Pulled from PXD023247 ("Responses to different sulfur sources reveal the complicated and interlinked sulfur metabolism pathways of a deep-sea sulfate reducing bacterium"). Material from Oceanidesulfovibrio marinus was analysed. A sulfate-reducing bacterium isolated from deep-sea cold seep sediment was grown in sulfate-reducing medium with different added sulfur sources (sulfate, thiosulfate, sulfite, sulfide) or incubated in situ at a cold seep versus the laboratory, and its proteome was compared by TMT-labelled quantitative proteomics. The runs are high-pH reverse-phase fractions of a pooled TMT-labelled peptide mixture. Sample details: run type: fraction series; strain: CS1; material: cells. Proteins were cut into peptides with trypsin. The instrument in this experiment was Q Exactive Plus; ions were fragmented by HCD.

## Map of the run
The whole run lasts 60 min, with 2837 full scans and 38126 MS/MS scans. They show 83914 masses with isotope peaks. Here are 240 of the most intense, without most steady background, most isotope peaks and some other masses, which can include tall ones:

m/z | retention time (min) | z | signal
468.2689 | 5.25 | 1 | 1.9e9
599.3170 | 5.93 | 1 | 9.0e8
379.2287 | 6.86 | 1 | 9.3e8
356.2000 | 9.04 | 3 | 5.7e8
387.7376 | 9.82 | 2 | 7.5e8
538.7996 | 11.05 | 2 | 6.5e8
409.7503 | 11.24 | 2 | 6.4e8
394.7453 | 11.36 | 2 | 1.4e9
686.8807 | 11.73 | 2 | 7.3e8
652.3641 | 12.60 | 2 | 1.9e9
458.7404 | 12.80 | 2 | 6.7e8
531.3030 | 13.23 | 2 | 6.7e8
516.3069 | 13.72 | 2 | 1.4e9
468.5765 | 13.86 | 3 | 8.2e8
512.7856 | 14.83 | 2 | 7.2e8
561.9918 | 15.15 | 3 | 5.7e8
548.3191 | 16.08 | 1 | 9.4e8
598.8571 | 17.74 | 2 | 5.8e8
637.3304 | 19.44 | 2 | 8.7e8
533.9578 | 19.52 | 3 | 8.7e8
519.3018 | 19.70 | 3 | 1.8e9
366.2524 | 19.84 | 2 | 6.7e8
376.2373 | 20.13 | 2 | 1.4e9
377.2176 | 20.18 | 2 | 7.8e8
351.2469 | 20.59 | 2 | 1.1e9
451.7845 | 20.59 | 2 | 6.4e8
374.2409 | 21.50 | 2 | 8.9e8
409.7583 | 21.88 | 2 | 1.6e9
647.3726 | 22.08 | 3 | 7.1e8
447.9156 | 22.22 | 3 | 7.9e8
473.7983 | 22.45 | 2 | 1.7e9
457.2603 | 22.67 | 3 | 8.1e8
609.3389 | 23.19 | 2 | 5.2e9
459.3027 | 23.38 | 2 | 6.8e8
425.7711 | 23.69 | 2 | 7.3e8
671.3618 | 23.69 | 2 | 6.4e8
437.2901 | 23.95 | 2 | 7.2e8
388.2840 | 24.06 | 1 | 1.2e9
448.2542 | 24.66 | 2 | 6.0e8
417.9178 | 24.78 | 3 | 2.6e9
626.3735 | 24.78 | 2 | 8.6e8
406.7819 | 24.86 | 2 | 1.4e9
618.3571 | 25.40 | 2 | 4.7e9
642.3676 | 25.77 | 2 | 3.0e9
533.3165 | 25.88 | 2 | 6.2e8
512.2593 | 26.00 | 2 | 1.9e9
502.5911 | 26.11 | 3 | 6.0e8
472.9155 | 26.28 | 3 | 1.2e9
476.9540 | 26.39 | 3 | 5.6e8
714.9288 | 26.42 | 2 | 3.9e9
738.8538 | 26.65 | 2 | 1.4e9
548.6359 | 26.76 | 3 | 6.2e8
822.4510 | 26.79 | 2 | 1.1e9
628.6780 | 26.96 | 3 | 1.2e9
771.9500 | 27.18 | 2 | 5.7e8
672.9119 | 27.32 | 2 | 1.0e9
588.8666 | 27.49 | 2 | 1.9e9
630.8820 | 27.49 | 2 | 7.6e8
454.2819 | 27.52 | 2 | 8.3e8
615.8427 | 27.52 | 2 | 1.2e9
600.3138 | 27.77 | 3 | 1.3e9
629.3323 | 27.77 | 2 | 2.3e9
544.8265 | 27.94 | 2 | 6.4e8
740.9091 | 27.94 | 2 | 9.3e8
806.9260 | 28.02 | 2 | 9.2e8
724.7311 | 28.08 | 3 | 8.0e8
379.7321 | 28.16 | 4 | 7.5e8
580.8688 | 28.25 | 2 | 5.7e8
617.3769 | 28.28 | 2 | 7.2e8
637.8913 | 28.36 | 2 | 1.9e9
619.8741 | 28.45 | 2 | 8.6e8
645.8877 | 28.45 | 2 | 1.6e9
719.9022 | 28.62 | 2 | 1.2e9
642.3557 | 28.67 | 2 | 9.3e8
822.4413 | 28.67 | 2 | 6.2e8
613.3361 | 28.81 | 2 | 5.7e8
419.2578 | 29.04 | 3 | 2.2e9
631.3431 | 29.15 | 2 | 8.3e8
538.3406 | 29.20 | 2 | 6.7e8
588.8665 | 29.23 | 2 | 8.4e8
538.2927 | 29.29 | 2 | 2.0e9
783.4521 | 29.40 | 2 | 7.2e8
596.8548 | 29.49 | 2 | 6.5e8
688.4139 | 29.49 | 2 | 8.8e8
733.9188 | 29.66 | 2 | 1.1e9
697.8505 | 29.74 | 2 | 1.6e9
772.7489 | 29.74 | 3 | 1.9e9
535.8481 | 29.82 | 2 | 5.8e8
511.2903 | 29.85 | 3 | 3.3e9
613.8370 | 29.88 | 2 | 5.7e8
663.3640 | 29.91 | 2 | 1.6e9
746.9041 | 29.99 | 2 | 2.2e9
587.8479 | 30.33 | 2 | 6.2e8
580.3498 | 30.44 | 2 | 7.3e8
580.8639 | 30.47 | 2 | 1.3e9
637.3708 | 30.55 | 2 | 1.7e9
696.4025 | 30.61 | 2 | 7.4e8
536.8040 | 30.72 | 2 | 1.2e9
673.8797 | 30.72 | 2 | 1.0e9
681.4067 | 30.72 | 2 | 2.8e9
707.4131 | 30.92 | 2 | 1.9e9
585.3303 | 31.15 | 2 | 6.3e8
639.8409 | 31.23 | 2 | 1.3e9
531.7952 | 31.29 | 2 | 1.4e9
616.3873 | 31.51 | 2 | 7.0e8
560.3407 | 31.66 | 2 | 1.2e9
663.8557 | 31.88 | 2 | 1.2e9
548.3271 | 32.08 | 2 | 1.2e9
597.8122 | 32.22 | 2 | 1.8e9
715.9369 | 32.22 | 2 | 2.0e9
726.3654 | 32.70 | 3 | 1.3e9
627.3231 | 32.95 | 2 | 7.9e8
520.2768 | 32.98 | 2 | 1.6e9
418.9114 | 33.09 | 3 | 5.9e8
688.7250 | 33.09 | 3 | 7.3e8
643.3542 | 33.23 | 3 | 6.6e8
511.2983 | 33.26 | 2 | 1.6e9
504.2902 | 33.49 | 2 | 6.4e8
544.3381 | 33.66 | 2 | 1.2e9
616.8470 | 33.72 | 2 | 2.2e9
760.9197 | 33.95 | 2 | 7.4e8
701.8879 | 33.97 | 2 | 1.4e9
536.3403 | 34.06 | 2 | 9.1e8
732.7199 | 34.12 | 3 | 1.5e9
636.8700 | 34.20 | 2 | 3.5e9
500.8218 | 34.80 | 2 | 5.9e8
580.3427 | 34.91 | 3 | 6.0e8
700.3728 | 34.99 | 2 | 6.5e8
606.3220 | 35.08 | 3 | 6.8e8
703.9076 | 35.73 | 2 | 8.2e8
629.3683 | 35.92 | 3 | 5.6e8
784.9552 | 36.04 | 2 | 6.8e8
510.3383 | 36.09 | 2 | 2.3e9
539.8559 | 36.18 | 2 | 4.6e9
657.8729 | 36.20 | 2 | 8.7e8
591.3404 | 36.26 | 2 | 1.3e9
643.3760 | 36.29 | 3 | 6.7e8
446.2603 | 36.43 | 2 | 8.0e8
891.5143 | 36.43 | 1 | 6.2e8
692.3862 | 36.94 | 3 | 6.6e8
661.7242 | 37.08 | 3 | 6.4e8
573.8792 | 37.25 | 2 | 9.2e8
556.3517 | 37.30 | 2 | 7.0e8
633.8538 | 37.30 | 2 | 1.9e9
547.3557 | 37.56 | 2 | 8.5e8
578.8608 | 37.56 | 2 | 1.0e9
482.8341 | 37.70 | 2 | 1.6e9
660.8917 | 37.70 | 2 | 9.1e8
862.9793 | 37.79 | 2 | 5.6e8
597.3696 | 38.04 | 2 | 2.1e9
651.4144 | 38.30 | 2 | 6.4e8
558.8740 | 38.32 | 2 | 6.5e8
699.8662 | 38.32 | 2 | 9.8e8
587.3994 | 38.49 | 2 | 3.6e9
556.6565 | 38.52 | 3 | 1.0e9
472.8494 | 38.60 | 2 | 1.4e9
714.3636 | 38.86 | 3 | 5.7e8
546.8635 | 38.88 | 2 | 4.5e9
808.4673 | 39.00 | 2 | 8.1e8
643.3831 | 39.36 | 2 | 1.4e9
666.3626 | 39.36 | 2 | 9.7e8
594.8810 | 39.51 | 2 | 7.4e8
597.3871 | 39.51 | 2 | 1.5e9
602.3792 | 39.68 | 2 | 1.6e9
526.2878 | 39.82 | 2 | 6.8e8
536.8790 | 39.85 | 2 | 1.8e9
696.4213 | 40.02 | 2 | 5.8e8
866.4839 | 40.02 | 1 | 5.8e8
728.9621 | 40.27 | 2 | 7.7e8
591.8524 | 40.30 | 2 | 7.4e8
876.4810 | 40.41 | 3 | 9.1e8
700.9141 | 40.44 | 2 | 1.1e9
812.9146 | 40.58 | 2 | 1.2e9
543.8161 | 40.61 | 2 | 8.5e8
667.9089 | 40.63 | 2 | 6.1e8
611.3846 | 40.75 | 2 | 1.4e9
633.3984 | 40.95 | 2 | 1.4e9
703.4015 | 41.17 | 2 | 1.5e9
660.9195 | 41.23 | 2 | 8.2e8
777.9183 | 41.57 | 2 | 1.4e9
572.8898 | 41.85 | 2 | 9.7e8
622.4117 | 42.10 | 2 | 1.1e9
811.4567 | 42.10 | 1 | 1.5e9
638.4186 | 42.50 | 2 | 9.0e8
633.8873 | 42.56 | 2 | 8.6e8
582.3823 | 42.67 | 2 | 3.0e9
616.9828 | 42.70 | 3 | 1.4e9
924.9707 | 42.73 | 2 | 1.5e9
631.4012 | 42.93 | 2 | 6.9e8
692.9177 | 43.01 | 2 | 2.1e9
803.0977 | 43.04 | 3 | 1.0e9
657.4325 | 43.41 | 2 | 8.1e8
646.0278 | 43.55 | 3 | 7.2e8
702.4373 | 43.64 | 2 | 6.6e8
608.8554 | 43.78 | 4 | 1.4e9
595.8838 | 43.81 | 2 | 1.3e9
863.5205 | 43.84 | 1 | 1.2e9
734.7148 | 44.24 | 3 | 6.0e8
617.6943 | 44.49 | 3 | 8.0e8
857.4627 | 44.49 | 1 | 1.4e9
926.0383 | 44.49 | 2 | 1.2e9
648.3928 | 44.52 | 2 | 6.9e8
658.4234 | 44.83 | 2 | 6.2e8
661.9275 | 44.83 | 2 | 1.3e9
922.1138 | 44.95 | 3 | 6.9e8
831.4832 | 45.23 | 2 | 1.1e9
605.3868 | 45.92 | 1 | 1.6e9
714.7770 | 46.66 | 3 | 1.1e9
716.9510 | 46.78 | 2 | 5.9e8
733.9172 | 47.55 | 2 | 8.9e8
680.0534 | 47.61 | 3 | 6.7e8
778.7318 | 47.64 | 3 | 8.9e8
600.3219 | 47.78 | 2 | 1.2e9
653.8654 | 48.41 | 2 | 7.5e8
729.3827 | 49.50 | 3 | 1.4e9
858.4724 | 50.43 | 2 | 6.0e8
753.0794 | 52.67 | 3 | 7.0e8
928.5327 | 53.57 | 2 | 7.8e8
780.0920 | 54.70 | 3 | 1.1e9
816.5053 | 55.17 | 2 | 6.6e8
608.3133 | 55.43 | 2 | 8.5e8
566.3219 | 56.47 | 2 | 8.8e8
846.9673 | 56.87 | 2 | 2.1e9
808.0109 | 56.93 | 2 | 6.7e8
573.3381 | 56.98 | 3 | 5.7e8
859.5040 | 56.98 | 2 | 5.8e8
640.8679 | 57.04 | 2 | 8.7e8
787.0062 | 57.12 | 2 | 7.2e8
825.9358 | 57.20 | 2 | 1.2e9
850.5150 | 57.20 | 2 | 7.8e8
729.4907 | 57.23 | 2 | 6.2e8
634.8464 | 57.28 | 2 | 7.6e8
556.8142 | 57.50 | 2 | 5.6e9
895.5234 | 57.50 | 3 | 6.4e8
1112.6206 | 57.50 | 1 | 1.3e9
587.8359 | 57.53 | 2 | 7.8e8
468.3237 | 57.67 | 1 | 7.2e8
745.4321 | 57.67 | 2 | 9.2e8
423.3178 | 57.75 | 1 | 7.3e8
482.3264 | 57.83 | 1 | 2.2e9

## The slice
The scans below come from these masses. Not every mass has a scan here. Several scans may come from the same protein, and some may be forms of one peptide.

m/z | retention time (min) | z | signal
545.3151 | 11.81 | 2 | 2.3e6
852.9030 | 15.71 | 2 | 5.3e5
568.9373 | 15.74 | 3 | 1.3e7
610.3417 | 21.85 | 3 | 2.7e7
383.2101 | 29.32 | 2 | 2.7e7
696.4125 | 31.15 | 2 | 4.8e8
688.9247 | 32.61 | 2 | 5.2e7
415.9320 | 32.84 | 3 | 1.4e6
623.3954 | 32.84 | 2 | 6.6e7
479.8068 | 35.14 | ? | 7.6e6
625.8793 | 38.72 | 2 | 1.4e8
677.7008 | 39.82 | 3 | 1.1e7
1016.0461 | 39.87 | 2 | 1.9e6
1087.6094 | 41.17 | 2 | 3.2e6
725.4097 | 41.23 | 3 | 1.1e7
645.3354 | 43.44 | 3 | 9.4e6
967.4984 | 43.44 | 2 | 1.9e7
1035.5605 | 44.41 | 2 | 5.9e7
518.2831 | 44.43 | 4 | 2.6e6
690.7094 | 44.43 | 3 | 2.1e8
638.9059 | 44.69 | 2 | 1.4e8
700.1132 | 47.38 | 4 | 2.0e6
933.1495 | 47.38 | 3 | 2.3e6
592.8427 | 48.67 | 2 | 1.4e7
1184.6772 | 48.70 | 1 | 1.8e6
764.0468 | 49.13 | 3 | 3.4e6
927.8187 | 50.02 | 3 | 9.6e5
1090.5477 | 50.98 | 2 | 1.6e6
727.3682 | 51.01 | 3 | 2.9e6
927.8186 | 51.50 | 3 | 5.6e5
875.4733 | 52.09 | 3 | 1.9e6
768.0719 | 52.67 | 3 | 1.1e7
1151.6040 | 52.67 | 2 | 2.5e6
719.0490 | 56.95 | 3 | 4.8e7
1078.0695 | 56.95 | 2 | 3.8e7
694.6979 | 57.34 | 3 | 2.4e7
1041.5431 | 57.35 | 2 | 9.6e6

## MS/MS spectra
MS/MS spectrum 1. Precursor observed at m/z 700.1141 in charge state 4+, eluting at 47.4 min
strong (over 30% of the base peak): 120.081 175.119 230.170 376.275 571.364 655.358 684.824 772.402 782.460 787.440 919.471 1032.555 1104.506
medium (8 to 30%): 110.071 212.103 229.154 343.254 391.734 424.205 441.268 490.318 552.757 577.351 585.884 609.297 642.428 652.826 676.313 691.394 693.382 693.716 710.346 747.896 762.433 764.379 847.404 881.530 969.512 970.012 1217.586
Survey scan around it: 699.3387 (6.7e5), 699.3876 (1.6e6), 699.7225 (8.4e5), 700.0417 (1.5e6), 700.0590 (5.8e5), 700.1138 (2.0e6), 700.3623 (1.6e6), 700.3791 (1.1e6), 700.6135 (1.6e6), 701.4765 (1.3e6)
Suggested sequence: [TMT6plex]-GEIEGGFIIGLNPM[Oxidation]QSM[Oxidation]ANSNK[TMT6plex]
Confidence: highly likely, 90%
Also possible: none
Assignments:
120.081	F immonium
230.170	cleaved tag
376.275	y1
490.318	y2
577.351	y3
652.826	y10-CH4SO++
676.313	y10-NH3++
684.824	y10++
691.394	y4
762.433	y5
772.402	b6
919.471	b7
1032.555	b8

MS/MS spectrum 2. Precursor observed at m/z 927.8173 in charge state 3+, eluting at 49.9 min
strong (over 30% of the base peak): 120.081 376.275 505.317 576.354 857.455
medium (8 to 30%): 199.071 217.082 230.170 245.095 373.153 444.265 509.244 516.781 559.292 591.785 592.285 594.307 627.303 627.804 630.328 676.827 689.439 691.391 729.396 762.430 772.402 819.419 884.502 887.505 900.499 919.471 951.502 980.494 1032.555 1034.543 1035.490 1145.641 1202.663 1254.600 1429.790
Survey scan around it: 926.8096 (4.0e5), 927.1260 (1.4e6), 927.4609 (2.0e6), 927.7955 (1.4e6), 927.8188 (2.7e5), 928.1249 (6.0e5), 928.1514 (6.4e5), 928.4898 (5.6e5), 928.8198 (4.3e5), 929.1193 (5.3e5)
Against scan 1, this peptide measures about 16.00 Da lighter. The peaks in common include that scan's b6, b7, b8, y1, y4 and y5. Moved by the same mass, divided by the ion's charge: that scan's y10++ to 676.827.
Suggested sequence: [TMT6plex]-GEIEGGFIIGLNPM[Oxidation]QSMANSNK[TMT6plex]
Confidence: highly likely, 85%
Also possible: none
Assignments:
120.081	F immonium
230.170	cleaved tag
373.153	int(PM[Oxidation]Q)
376.275	y1
676.827	y10++
691.391	y4
762.430	y5
772.402	b6
919.471	b7
980.494	y7
1032.555	b8
1145.641	b9
1202.663	b10
1429.790	b12
Probable second peptide in the scan: [TMT6plex]-GYGSPQSEFASEVLM[Oxidation]DM[Oxidation]LAEK[TMT6plex], charge 3, m/z 927.13; its peaks: y2 505.317, y3 576.354, b4 594.307, y4 689.439, b6 819.419, y6 951.502, b8 1035.490

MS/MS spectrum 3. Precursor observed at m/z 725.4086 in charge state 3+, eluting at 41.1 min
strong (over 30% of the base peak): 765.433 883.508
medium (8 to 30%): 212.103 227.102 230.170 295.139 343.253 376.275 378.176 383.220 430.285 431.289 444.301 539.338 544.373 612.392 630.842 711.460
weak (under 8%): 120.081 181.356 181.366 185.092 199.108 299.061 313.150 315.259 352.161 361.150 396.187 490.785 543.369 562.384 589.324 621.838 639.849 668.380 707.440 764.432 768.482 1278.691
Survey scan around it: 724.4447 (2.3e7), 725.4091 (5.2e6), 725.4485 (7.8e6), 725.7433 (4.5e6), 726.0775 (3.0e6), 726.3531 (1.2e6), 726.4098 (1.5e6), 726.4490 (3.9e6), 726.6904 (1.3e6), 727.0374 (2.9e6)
Suggested sequence: [TMT6plex]-LTPAVGDPNTTIPEYK[TMT6plex]
Confidence: almost certain, 99%
Also possible: none
Assignments:
199.108	int(TP)
212.103	int(PN)
227.102	int(PE)
230.170	cleaved tag
295.139	int(PNT-H2O)
313.150	int(PNT)
315.259	a1
343.253	b1
376.275	y1
383.220	y4++
444.301	b2
539.338	y2
612.392	b4
668.380	y3
711.460	b5
765.433	y4
768.482	b6
883.508	b7
1278.691	b11-H2O

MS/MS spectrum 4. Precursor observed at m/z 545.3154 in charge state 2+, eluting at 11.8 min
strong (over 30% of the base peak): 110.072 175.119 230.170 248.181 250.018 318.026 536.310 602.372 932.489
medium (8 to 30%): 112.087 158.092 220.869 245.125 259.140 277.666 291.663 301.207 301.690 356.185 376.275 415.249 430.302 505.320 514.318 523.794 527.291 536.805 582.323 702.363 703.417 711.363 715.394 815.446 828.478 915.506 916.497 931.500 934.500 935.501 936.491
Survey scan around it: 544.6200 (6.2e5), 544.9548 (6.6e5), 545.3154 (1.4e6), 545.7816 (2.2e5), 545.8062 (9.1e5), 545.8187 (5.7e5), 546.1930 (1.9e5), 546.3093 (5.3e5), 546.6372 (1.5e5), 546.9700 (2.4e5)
Suggested sequence: [TMT6plex]-GQVSNLSR
Confidence: almost certain, 98%
Also possible: none
Assignments:
112.087	R-NH3 immonium
158.092	y1-NH3
175.119	y1
230.170	cleaved tag
245.125	y2-NH3
415.249	b2
514.318	b3
536.310	p-H2O++
536.805	p-NH3++
715.394	b5
828.478	b6
915.506	b7

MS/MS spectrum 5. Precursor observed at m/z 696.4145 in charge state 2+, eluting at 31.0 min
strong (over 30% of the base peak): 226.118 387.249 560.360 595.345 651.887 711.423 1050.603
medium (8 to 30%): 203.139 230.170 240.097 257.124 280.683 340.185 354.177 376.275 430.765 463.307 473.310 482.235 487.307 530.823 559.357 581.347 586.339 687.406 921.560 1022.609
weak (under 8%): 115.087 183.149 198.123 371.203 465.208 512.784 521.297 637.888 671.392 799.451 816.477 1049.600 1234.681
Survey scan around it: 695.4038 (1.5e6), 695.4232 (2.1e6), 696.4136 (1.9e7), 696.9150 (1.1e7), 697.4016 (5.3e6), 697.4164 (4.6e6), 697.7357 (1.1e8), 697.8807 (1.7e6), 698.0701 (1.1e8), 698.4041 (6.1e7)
Suggested sequence: [TMT6plex]-K[TMT6plex]ADSLSELA
Confidence: about even, 60%
Also possible: none
Assignments:
203.139	y2
230.170	cleaved tag
430.765	b4++
487.307	b5++
530.823	b6++
586.339	b7-H2O++
595.345	b7++
651.887	b8++
687.406	p-H2O++

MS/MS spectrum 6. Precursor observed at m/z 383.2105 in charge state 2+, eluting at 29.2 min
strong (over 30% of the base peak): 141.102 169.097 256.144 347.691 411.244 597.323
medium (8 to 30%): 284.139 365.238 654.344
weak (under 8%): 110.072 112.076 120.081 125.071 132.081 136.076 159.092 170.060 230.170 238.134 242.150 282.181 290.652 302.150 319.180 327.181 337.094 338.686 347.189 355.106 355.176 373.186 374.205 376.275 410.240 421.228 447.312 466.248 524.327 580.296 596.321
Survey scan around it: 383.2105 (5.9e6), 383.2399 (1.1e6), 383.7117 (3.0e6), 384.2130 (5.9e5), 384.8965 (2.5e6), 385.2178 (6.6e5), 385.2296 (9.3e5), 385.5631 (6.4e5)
Suggested sequence: unassigned

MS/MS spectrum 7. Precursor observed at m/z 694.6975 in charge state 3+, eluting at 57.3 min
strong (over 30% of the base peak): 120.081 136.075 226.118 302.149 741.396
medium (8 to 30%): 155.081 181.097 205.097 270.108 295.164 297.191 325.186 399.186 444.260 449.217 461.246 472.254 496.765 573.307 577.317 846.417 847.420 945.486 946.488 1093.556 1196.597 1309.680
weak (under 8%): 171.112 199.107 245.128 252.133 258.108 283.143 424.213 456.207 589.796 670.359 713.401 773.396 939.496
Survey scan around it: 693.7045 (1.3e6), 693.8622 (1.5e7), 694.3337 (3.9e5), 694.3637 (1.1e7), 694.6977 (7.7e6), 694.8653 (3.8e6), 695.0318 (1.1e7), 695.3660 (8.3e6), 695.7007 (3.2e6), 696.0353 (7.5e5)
Suggested sequence: [TMT6plex]-DVEPAPTAEGLPGAVFPW
Confidence: almost certain, 99%
Also possible: none
Assignments:
120.081	F immonium
155.081	int(PG)
171.112	int(GL)
181.097	int(PT-H2O)
199.107	int(PT)
205.097	y1
226.118	int(PGA)
245.128	int(FP)
258.108	int(AEG)
302.149	y2
325.186	int(GLPG)
399.186	int(PTAE)
444.260	b2
449.217	y3
456.207	int(PTAEG)
472.254	int(PGAVF)
573.307	b3
670.359	b4
713.401	a5
741.396	b5
773.396	y7
939.496	b7
1196.597	b10
1309.680	b11

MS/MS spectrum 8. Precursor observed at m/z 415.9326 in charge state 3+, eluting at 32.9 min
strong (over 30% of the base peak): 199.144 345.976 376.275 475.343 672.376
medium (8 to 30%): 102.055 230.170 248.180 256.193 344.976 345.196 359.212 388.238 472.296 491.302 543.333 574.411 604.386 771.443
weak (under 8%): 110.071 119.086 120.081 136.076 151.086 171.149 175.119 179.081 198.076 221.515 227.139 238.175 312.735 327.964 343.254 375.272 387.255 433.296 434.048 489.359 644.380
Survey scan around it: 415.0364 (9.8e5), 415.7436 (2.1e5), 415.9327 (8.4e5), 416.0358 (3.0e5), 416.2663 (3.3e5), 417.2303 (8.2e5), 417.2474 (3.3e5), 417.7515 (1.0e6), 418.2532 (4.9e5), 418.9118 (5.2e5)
Suggested sequence: [TMT6plex]-ELAEVVK[TMT6plex]
Confidence: almost certain, 99%
Also possible: none
Assignments:
102.055	E immonium
171.149	int(VV-CO)
199.144	int(VV)
230.170	cleaved tag
238.175	y2++
359.212	b1
376.275	y1
472.296	b2
475.343	y2
543.333	b3
574.411	y3
644.380	a4
672.376	b4
771.443	b5

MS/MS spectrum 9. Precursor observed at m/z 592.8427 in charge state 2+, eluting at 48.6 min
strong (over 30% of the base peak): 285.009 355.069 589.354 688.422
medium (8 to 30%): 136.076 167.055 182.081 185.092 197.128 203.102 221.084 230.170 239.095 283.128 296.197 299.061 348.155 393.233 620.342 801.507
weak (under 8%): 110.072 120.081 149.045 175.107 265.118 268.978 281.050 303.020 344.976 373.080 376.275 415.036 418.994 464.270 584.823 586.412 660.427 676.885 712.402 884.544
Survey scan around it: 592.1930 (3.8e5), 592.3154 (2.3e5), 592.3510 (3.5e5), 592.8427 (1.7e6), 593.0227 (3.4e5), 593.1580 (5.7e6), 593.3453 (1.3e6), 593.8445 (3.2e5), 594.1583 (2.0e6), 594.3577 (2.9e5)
Suggested sequence: [TMT6plex]-YPVVLTTY
Confidence: almost certain, 99%
Also possible: none
Assignments:
136.076	Y immonium
182.081	y1
230.170	cleaved tag
265.118	y2-H2O
283.128	y2
296.197	int(PVV)
393.233	b1
589.354	b3
660.427	a4
688.422	b4
801.507	b5
884.544	b6-H2O

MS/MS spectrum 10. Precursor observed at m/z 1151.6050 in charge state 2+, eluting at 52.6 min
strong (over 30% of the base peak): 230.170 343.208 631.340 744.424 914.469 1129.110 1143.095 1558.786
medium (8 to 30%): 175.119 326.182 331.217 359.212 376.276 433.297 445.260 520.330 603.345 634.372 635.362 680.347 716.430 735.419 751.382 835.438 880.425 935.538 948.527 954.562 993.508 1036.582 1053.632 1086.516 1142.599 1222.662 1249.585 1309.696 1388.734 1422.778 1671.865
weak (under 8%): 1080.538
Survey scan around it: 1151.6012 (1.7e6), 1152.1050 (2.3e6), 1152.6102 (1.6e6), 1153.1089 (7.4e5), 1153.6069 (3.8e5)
Suggested sequence: [TMT6plex]-TNWLPLVYGDSNGLAEPAR
Confidence: almost certain, 99%
Also possible: none
Assignments:
175.119	y1
230.170	cleaved tag
326.182	y3-NH3
331.217	b1
343.208	y3
445.260	b2
603.345	a3
631.340	b3
716.430	a4
744.424	b4
914.469	y9
954.562	b6
1053.632	b7
1086.516	y11
1142.599	p-H2O++
1143.095	p-NH3++
1249.585	y12
1388.734	b10
1558.786	y15
1671.865	y16

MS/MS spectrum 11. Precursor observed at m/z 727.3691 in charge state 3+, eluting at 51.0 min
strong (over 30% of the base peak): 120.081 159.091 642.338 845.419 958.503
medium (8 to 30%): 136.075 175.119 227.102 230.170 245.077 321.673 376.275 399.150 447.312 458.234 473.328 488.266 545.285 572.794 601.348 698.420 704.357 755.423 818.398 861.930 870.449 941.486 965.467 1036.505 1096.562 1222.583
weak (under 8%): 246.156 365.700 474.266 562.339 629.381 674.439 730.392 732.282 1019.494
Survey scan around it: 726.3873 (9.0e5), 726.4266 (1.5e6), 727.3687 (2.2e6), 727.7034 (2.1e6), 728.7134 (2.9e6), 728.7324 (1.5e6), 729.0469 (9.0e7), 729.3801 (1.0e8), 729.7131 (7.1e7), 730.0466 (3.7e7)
Suggested sequence: [TMT6plex]-GGGSLEDLWAFNTEEVAR
Confidence: almost certain, 99%
Also possible: none
Assignments:
120.081	F immonium
159.091	W immonium
175.119	y1
230.170	cleaved tag
245.077	int(ED)
246.156	y2
474.266	y4
488.266	b4
601.348	b5
704.357	y6
730.392	b6
818.398	y7
845.419	b7
958.503	b8
965.467	y8
1036.505	y9
1222.583	y10

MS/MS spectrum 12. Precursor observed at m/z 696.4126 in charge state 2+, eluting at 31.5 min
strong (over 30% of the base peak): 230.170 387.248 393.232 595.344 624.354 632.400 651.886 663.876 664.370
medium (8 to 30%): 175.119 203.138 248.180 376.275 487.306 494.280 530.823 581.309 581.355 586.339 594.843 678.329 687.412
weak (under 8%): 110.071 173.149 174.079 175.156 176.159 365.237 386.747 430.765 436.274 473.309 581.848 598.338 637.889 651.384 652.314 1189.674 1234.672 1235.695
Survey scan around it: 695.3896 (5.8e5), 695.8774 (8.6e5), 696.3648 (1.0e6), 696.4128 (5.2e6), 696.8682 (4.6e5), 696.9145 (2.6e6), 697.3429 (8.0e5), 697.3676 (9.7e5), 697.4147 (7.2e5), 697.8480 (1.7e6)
Suggested sequence: [TMT6plex]-K[TMT6plex]ADSLSELA
Confidence: more likely than not, 65%
Also possible: none
Assignments:
203.138	y2
230.170	cleaved tag
430.765	b4++
487.306	b5++
530.823	b6++
586.339	b7-H2O++
595.344	b7++
651.886	b8++
1189.674	b7

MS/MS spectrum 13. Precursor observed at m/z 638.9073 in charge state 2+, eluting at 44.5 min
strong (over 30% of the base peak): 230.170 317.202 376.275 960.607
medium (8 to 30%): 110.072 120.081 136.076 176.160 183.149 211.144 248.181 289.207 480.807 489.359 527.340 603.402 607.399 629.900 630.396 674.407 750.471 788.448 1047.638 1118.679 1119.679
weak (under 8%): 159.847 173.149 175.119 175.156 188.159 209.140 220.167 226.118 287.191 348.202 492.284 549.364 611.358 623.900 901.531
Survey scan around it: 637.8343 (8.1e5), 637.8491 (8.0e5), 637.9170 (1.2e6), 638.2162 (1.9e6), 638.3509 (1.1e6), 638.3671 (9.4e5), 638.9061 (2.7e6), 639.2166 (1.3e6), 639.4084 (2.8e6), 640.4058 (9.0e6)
Suggested sequence: [TMT6plex]-SPLFNLK[TMT6plex]
Confidence: almost certain, 99%
Also possible: none
Assignments:
120.081	F immonium
183.149	int(PL-CO)
211.144	int(PL)
230.170	cleaved tag
289.207	a1
317.202	b1
376.275	y1
480.807	y6++
489.359	y2
527.340	b3
603.402	y3
629.900	p-H2O++
630.396	p-NH3++
674.407	b4
750.471	y4
788.448	b5
901.531	b6
960.607	y6

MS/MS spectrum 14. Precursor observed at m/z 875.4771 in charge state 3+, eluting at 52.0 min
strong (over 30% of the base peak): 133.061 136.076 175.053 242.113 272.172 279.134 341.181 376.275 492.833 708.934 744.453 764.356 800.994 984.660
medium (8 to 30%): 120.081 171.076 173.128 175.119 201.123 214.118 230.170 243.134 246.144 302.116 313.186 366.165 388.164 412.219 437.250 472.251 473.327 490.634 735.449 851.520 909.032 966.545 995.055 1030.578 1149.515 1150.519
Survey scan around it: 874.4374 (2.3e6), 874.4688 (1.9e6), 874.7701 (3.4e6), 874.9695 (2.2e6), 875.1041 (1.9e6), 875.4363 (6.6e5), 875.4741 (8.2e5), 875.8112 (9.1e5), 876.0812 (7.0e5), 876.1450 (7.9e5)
Suggested sequence: [TMT6plex]-K[TMT6plex]GQLVPSFTALTDDGATMSLN
Confidence: almost certain, 99%
Also possible: none
Assignments:
120.081	F immonium
133.061	y1
230.170	cleaved tag
246.144	y2
492.833	b5++
708.934	b9++
735.449	b10-H2O++
744.453	b10++
800.994	b11++
851.520	b12++
909.032	b13++
966.545	b14++
984.660	b5
995.055	b15++
1030.578	b16++

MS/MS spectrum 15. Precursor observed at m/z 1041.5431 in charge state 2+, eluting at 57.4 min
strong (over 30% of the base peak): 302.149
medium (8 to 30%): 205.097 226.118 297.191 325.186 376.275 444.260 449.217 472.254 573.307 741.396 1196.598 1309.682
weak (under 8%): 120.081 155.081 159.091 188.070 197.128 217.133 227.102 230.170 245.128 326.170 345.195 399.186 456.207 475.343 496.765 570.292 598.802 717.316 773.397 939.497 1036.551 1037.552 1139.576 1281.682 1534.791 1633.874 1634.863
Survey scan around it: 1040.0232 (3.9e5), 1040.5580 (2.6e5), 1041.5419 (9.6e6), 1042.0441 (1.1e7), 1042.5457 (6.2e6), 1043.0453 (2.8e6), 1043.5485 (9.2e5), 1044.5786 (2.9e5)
Same neutral mass as scan 7, in a different charge state and at about the same time. Shared peaks include that scan's b5, b7, b10, b11, y1, y2, y3 and y7.
Suggested sequence: [TMT6plex]-DVEPAPTAEGLPGAVFPW
Confidence: almost certain, 99%
Also possible: none
Assignments:
120.081	F immonium
155.081	int(PG)
159.091	W immonium
205.097	y1
217.133	int(FP-CO)
226.118	int(PGA)
227.102	int(EP)
230.170	cleaved tag
245.128	int(FP)
302.149	y2
325.186	int(GLPG)
326.170	int(VEP)
345.195	b1
399.186	int(PTAE)
444.260	b2
449.217	y3
456.207	int(PTAEG)
472.254	int(PGAVF)
573.307	b3
741.396	b5
773.397	y7
939.497	b7
1139.576	b9
1196.598	b10
1281.682	a11
1309.682	b11
1534.791	b14
1633.874	b15
1634.863	b15 isotope

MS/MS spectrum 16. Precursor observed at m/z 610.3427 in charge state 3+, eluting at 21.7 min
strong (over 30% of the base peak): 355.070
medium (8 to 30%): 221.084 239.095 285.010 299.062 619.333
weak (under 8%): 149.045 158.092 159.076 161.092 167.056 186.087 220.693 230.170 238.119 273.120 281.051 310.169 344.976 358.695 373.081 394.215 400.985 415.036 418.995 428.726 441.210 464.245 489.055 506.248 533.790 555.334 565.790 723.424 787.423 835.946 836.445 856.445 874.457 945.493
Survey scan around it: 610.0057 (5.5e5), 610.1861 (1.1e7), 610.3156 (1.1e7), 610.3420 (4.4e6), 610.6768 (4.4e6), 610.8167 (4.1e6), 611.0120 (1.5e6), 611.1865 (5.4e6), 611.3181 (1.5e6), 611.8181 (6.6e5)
Suggested sequence: [TMT6plex]-YDAEEVC[Carbamidomethyl]K[TMT6plex]K[TMT6plex]
Confidence: about even, 60%
Also possible: none
Assignments:
230.170	cleaved tag

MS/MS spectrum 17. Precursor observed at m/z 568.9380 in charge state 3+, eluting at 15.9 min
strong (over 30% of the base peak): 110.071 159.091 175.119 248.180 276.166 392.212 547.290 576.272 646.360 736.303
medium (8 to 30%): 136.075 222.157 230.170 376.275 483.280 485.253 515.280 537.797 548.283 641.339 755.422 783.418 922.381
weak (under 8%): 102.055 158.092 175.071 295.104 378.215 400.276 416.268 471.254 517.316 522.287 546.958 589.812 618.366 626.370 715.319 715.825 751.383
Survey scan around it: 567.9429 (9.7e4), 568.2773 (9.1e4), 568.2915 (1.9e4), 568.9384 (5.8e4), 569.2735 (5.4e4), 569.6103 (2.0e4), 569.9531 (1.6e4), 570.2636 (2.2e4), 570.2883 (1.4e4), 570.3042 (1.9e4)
Suggested sequence: [TMT6plex]-SVTEHWC[Carbamidomethyl]GGGETR
Confidence: almost certain, 99%
Also possible: none
Assignments:
102.055	E immonium
110.071	H immonium
158.092	y1-NH3
159.091	W immonium
175.119	y1
230.170	cleaved tag
276.166	y2
392.212	b5++
416.268	b2
485.253	b6++
517.316	b3
576.272	y6
618.366	a4
646.360	b4
715.319	b11++
715.825	b11++ isotope
736.303	y7
755.422	a5
783.418	b5
922.381	y8

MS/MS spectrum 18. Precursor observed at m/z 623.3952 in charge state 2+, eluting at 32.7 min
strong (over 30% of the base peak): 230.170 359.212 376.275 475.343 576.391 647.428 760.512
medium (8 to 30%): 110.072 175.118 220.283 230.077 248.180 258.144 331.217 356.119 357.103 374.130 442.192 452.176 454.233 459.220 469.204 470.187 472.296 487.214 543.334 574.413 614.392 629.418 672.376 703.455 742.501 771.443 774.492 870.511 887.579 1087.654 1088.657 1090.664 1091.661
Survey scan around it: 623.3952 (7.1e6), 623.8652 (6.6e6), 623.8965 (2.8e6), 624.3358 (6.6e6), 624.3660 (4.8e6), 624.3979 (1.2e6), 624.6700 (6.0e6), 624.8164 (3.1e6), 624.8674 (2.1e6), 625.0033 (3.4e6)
The same neutral mass as scan 8, in a different charge state and at about the same time. Recurring here: scan 8's b1, b2, b3, b4, b5, y1, y2 and y3.
Suggested sequence: [TMT6plex]-ELAEVVK[TMT6plex]
Confidence: almost certain, 99%
Also possible: none
Assignments:
230.170	cleaved tag
331.217	a1
359.212	b1
376.275	y1
472.296	b2
475.343	y2
543.334	b3
574.413	y3
614.392	p-H2O++
672.376	b4
703.455	y4
771.443	b5
774.492	y5
870.511	b6
887.579	y6

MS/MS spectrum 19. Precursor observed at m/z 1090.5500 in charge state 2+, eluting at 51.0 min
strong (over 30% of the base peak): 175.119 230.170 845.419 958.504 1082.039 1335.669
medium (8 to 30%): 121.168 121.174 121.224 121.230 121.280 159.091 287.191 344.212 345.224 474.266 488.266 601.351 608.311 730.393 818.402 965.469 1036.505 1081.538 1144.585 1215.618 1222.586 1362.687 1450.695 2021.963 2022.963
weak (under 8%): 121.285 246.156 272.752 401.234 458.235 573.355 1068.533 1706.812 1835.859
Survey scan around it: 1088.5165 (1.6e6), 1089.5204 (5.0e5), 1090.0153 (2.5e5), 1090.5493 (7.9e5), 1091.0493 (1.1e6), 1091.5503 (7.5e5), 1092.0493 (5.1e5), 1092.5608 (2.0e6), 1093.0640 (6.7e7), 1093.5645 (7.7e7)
The same neutral mass as scan 11, in a different charge state and at about the same time. Recurring here: that scan's b8, y1, y2, y4, y7, y8, y9 and y10.
Suggested sequence: [TMT6plex]-GGGSLEDLWAFNTEEVAR
Confidence: almost certain, 99%
Also possible: none
Assignments:
159.091	W immonium
175.119	y1
230.170	cleaved tag
246.156	y2
287.191	b1
344.212	b2
345.224	y3
401.234	b3
474.266	y4
488.266	b4
573.355	a5
601.351	b5
730.393	b6
818.402	y7
845.419	b7
958.504	b8
965.469	y8
1036.505	y9
1081.538	p-H2O++
1082.039	p-NH3++
1144.585	b9
1215.618	b10
1222.586	y10
1335.669	y11
1362.687	b11
1450.695	y12
1706.812	b14
1835.859	b15

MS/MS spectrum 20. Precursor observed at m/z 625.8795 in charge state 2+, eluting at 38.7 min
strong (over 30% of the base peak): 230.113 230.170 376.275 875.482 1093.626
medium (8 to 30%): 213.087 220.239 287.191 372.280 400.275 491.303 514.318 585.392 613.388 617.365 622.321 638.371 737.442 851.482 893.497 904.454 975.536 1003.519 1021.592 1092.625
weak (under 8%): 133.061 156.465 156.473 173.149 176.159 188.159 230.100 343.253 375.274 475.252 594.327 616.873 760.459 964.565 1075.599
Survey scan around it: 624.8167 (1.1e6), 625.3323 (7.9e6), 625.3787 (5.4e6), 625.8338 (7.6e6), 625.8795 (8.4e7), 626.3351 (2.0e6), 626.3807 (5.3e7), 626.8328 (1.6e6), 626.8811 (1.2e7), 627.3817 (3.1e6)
Suggested sequence: [TMT6plex]-GLNVFDK[TMT6plex]
Confidence: almost certain, 99%
Also possible: none
Assignments:
230.170	cleaved tag
287.191	b1
372.280	a2
376.275	y1
400.275	b2
491.303	y2
514.318	b3
585.392	a4
613.388	b4
616.873	p-H2O++
617.365	p-NH3++
638.371	y3
737.442	y4
760.459	b5
851.482	y5
875.482	b6
964.565	y6

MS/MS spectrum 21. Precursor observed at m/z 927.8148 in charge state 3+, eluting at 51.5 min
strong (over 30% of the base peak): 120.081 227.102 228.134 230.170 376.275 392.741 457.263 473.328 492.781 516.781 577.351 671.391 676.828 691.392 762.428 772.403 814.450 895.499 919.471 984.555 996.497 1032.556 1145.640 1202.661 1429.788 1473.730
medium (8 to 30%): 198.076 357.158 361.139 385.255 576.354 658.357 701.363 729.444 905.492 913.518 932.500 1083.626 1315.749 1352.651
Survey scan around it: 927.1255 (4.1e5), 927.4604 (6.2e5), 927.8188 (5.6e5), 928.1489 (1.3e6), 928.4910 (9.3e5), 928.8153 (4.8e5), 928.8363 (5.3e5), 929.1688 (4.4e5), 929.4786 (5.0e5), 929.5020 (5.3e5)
Same precursor as scan 2, but 2 min later. A modification may sit on another residue here, which would move the fragments between the two sites. Shared peaks include that scan's b8, b9, b10, b12, y1, y4, y5 and y10++.
Suggested sequence: [TMT6plex]-GEIEGGFIIGLNPMQSM[Oxidation]ANSNK[TMT6plex]
Confidence: highly likely, 95%
Also possible: none
Assignments:
120.081	F immonium
228.134	int(LN)
230.170	cleaved tag
357.158	int(PMQ)
376.275	y1
577.351	y3
658.357	b4
676.828	y10++
691.392	y4
762.428	y5
772.403	b6
919.471	b7
932.500	y7-CH4SO
996.497	y7
1032.556	b8
1145.640	b9
1202.661	b10
1315.749	b11
1352.651	y10
1429.788	b12

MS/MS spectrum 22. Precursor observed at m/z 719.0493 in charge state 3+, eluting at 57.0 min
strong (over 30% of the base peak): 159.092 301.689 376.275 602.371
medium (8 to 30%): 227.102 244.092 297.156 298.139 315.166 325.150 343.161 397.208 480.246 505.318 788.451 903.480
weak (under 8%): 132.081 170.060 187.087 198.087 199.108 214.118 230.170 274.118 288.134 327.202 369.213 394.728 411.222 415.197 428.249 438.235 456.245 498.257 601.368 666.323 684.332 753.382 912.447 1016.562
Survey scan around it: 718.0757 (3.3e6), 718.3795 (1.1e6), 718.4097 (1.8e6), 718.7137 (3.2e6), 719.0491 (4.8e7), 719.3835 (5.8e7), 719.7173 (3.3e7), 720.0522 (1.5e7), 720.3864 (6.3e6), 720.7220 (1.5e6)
Suggested sequence: EGGVLPEAVTWLDWPEK[TMT6plex]
Confidence: almost certain, 99%
Also possible: none
Assignments:
159.092	W immonium
199.108	int(PE-CO)
214.118	int(GGV)
227.102	int(PE)
230.170	cleaved tag
244.092	b3
288.134	int(TW)
298.139	int(PEA)
301.689	y3++
315.166	a4
325.150	b4-H2O
327.202	int(GGVL)
343.161	b4
376.275	y1
394.728	y4++
397.208	int(PEAV)
411.222	int(LPEA)
415.197	int(WLD)
428.249	a5
438.235	b5-H2O
456.245	b5
498.257	int(PEAVT)
505.318	y2
602.371	y3
684.332	int(PEAVTW)
753.382	b8
788.451	y4
903.480	y5
1016.562	y6

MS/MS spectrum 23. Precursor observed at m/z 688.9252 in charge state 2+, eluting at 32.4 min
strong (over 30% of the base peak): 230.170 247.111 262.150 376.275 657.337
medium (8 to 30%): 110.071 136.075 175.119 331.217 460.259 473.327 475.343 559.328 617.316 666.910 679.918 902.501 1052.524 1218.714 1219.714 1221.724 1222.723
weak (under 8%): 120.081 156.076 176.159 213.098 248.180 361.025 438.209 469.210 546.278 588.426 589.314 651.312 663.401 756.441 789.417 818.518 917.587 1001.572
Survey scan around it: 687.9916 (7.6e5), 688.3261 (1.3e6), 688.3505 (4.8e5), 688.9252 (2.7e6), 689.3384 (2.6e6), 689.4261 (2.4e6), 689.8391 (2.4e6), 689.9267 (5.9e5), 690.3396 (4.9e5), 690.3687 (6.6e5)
Suggested sequence: [TMT6plex]-TEVETLVK[TMT6plex]
Confidence: almost certain, 99%
Also possible: none
Assignments:
230.170	cleaved tag
331.217	b1
376.275	y1
460.259	b2
475.343	y2
559.328	b3
588.426	y3
679.918	p-H2O++
789.417	b5
818.518	y5
902.501	b6
917.587	y6
1001.572	b7

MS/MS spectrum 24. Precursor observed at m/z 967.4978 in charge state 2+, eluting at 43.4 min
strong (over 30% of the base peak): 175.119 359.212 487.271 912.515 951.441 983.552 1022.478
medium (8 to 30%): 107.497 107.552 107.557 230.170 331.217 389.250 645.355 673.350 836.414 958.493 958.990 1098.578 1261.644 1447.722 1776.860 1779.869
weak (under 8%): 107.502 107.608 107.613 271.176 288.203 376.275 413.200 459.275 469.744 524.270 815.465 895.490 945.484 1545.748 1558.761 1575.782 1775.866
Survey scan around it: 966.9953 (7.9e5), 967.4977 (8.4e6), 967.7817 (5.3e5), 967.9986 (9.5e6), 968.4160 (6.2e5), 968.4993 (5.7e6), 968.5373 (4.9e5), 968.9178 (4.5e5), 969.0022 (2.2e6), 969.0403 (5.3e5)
Suggested sequence: [TMT6plex]-EQWYDAPPSLETLR
Confidence: almost certain, 99%
Also possible: none
Assignments:
175.119	y1
230.170	cleaved tag
271.176	y2-NH3
288.203	y2
331.217	a1
359.212	b1
389.250	y3
459.275	a2
487.271	b2
524.270	int(PPSLE)
645.355	a3
673.350	b3
815.465	y7
836.414	b4
895.490	y8-NH3
912.515	y8
951.441	b5
958.493	p-H2O++
958.990	p-NH3++
983.552	y9
1022.478	b6
1098.578	y10
1261.644	y11
1447.722	y12
1545.748	b11
1558.761	y13-NH3
1575.782	y13

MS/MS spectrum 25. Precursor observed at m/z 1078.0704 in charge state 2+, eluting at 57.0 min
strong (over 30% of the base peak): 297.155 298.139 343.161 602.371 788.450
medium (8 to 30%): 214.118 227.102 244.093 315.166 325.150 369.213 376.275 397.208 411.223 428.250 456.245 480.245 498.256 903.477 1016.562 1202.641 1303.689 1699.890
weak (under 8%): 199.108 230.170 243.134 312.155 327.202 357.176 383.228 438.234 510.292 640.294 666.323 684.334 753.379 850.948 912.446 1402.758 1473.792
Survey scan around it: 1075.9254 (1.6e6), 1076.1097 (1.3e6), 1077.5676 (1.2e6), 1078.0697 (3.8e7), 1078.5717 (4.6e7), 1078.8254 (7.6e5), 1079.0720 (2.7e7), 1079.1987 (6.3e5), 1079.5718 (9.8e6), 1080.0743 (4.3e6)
The same neutral mass as scan 22, in a different charge state and at about the same time. The peaks in common include scan 22's b4, b5, b8, y1, y3, y4, y5 and y6.
Suggested sequence: EGGVLPEAVTWLDWPEK[TMT6plex]
Confidence: almost certain, 99%
Also possible: none
Assignments:
199.108	int(PE-CO)
214.118	int(GGV)
227.102	int(PE)
230.170	cleaved tag
244.093	b3
298.139	int(PEA)
315.166	a4
325.150	b4-H2O
327.202	int(GGVL)
343.161	b4
376.275	y1
397.208	int(PEAV)
411.223	int(LPEA)
428.250	a5
438.234	b5-H2O
456.245	b5
498.256	int(PEAVT)
602.371	y3
684.334	int(PEAVTW)
753.379	b8
788.450	y4
903.477	y5
1016.562	y6
1202.641	y7
1303.689	y8
1402.758	y9
1473.792	y10
1699.890	y12

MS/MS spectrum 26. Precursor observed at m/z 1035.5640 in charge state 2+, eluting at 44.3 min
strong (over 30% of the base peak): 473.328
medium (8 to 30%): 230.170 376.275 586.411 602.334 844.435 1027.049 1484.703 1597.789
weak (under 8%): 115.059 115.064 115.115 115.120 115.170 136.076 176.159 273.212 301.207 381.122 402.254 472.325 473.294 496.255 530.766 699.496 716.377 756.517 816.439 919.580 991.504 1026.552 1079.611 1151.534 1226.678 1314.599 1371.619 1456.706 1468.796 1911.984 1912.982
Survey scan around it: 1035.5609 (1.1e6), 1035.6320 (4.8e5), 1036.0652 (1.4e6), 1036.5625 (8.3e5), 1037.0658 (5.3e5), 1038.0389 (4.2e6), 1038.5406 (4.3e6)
Suggested sequence: [TMT6plex]-ATAENQFC[Carbamidomethyl]YGLLPK[TMT6plex]
Confidence: almost certain, 99%
Also possible: none
Assignments:
136.076	Y immonium
230.170	cleaved tag
273.212	a1
301.207	b1
376.275	y1
381.122	int(C[Carbamidomethyl]YG)
402.254	b2
473.294	b3
473.328	y2
586.411	y3
602.334	b4
699.496	y4
716.377	b5
756.517	y5
816.439	a6
844.435	b6
919.580	y6
991.504	b7
1026.552	p-H2O++
1027.049	p-NH3++
1079.611	y7
1151.534	b8
1226.678	y8
1314.599	b9
1371.619	b10
1456.706	a11
1484.703	b11
1597.789	b12

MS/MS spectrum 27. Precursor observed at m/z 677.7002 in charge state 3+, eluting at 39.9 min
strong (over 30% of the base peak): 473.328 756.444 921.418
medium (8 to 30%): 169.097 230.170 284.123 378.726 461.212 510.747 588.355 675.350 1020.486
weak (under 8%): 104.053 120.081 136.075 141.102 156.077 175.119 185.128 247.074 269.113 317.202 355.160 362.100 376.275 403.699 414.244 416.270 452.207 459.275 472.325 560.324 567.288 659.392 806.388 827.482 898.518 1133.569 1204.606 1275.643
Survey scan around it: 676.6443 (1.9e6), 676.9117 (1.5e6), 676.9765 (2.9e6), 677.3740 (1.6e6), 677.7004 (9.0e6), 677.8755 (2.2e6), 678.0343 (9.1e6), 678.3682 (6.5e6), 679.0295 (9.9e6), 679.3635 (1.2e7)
Suggested sequence: [TMT6plex]-SVGSDMDVLAAPADPK[TMT6plex]
Confidence: almost certain, 99%
Also possible: none
Assignments:
104.053	M immonium
141.102	int(AP-CO)
169.097	int(AP)
185.128	int(LA)
230.170	cleaved tag
247.074	int(DM)
284.123	int(PAD)
317.202	b1
355.160	int(APAD)
362.100	int(DMD)
376.275	y1
378.726	y5++
414.244	y6++
416.270	b2
473.328	y2
560.324	b4
588.355	y3
659.392	y4
675.350	b5
756.444	y5
806.388	b6
827.482	y6
898.518	y7
921.418	b7
1020.486	b8
1133.569	b9
1204.606	b10
1275.643	b11

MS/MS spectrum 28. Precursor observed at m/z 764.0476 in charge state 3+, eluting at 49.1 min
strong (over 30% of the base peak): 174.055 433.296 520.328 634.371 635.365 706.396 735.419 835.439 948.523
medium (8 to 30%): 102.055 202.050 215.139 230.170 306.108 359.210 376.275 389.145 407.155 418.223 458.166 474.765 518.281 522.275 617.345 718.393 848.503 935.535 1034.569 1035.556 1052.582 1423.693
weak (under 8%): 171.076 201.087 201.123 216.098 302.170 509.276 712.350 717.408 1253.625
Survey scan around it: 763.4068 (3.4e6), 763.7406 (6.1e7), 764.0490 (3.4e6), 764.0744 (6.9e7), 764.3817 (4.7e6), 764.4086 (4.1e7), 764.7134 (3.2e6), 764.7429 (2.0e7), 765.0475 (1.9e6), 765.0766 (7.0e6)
Suggested sequence: [TMT6plex]-C[Carbamidomethyl]DLC[Carbamidomethyl]GDEAEVVFHQLIR
Confidence: about even, 60%
Also possible: none
Assignments:
102.055	E immonium
230.170	cleaved tag

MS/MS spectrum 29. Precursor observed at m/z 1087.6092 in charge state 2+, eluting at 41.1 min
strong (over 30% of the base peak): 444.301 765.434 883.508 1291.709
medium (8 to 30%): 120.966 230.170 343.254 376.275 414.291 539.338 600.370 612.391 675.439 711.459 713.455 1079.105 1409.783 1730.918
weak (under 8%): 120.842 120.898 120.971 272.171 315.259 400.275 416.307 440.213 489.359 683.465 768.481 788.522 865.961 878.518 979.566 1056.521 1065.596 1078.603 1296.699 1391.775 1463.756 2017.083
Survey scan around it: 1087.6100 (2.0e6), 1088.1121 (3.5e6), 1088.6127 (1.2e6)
The same neutral mass as scan 3, in a different charge state and at about the same time. Recurring here: scan 3's b2, b4, b5, b6, b7, y1, y2 and y4.
Suggested sequence: [TMT6plex]-LTPAVGDPNTTIPEYK[TMT6plex]
Confidence: almost certain, 99%
Also possible: none
Assignments:
230.170	cleaved tag
315.259	a1
343.254	b1
376.275	y1
416.307	a2
440.213	int(PAVGD)
444.301	b2
539.338	y2
612.391	b4
683.465	a5
711.459	b5
765.434	y4
768.481	b6
865.961	y14++
878.518	y5
883.508	b7
979.566	y6
1078.603	p-H2O++
1079.105	p-H2O++ isotope
1291.709	y9
1296.699	b11
1391.775	b12-H2O
1409.783	b12
1463.756	y11
1730.918	y14

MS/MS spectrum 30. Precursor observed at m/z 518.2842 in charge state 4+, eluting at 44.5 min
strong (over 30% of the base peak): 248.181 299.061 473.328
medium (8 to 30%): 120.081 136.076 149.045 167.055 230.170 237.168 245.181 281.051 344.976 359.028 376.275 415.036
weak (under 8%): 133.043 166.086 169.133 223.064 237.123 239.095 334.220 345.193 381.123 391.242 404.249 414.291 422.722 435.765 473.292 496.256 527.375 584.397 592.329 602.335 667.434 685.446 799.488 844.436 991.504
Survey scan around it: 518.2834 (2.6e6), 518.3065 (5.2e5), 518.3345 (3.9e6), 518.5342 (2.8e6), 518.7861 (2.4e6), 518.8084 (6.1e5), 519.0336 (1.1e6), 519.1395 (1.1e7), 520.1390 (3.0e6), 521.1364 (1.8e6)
Same neutral mass as scan 26, in a different charge state and at about the same time. Shared peaks include that scan's b3, b4, b6, b7, y1 and y2.
Suggested sequence: [TMT6plex]-ATAENQFC[Carbamidomethyl]YGLLPK[TMT6plex]
Confidence: highly likely, 90%
Also possible: none
Assignments:
120.081	F immonium
133.043	C(cam) immonium
136.076	Y immonium
230.170	cleaved tag
237.168	y2++
376.275	y1
381.123	int(C[Carbamidomethyl]YG)
473.292	b3
473.328	y2
602.335	b4
844.436	b6
991.504	b7

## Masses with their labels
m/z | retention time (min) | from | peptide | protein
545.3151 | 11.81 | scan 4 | [TMT6plex]-GQVSNLSR | xseA
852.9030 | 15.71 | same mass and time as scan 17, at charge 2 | [TMT6plex]-SVTEHWC[Carbamidomethyl]GGGETR | fdnG
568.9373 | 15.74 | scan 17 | [TMT6plex]-SVTEHWC[Carbamidomethyl]GGGETR | fdnG
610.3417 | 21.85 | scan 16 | [TMT6plex]-YDAEEVC[Carbamidomethyl]K[TMT6plex]K[TMT6plex] (uncertain) | fdnG, if the peptide is right
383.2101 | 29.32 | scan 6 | unknown | -
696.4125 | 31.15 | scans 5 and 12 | [TMT6plex]-K[TMT6plex]ADSLSELA (uncertain) | fdnG, if the peptide is right
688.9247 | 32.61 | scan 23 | [TMT6plex]-TEVETLVK[TMT6plex] | casA
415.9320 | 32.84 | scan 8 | [TMT6plex]-ELAEVVK[TMT6plex] | casA
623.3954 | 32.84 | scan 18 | [TMT6plex]-ELAEVVK[TMT6plex] | casA
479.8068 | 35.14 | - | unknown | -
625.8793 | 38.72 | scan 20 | [TMT6plex]-GLNVFDK[TMT6plex] | coaD
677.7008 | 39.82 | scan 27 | [TMT6plex]-SVGSDMDVLAAPADPK[TMT6plex] | fdnG
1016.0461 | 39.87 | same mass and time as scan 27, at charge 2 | [TMT6plex]-SVGSDMDVLAAPADPK[TMT6plex] | fdnG
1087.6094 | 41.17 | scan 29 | [TMT6plex]-LTPAVGDPNTTIPEYK[TMT6plex] | fdnG
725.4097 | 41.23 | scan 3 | [TMT6plex]-LTPAVGDPNTTIPEYK[TMT6plex] | fdnG
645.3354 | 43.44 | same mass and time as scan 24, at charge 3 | [TMT6plex]-EQWYDAPPSLETLR | casA
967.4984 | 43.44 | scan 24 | [TMT6plex]-EQWYDAPPSLETLR | casA
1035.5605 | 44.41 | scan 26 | [TMT6plex]-ATAENQFC[Carbamidomethyl]YGLLPK[TMT6plex] | fdnG
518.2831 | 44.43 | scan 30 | [TMT6plex]-ATAENQFC[Carbamidomethyl]YGLLPK[TMT6plex] | fdnG
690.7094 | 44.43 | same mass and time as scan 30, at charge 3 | [TMT6plex]-ATAENQFC[Carbamidomethyl]YGLLPK[TMT6plex] | fdnG
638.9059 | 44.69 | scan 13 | [TMT6plex]-SPLFNLK[TMT6plex] | coaD
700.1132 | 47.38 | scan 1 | [TMT6plex]-GEIEGGFIIGLNPM[Oxidation]QSM[Oxidation]ANSNK[TMT6plex] | fdnG
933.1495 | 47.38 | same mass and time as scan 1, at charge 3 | [TMT6plex]-GEIEGGFIIGLNPM[Oxidation]QSM[Oxidation]ANSNK[TMT6plex] | fdnG
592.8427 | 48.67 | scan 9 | [TMT6plex]-YPVVLTTY | fdnG
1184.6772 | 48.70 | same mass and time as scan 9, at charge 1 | [TMT6plex]-YPVVLTTY | fdnG
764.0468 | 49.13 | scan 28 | [TMT6plex]-C[Carbamidomethyl]DLC[Carbamidomethyl]GDEAEVVFHQLIR (uncertain) | casA, if the peptide is right
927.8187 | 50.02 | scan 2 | [TMT6plex]-GEIEGGFIIGLNPM[Oxidation]QSMANSNK[TMT6plex] | fdnG
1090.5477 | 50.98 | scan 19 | [TMT6plex]-GGGSLEDLWAFNTEEVAR | xseA
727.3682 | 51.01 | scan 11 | [TMT6plex]-GGGSLEDLWAFNTEEVAR | xseA
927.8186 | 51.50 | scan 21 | [TMT6plex]-GEIEGGFIIGLNPMQSM[Oxidation]ANSNK[TMT6plex] | fdnG
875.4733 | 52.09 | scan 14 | [TMT6plex]-K[TMT6plex]GQLVPSFTALTDDGATMSLN | fdnG
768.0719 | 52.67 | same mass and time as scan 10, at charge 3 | [TMT6plex]-TNWLPLVYGDSNGLAEPAR | casA
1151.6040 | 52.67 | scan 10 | [TMT6plex]-TNWLPLVYGDSNGLAEPAR | casA
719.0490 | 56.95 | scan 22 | EGGVLPEAVTWLDWPEK[TMT6plex] | fdnG
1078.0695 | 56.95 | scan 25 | EGGVLPEAVTWLDWPEK[TMT6plex] | fdnG
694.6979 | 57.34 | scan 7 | [TMT6plex]-DVEPAPTAEGLPGAVFPW | casA
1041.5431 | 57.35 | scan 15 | [TMT6plex]-DVEPAPTAEGLPGAVFPW | casA

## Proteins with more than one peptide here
- Scans 1, 2, 3, 9, 14, 17, 21, 22, 25, 26, 27, 29 and 30: 8 peptides of Formate dehydrogenase-N subunit alpha (fdnG, A0ABX6NIA5). These scans cover residues 509-522, 541-562, 657-673, 700-720, 861-897 and 981-996 of its 1012 residues. Scans 5, 12 and 16 may belong here too.
- Scans 4, 11 and 19: 2 peptides of Exodeoxyribonuclease 7 large subunit (xseA, A0A6P1ZFF6). These scans cover residues 28-35 and 221-238 of its 485 residues.
- Scans 7, 8, 10, 15, 18, 23 and 24: 5 peptides of Type I-E CRISPR-associated protein Cse1/CasA (casA, A0ABX6NCD6). These scans cover residues 70-83, 201-218, 316-334, 387-394 and 449-455 of its 525 residues. Scan 28 may belong here too.
- Scans 13 and 20: 2 peptides of Phosphopantetheine adenylyltransferase (coaD, A0A6P1ZIC6). These scans cover residues 28-34 and 46-52 of its 172 residues.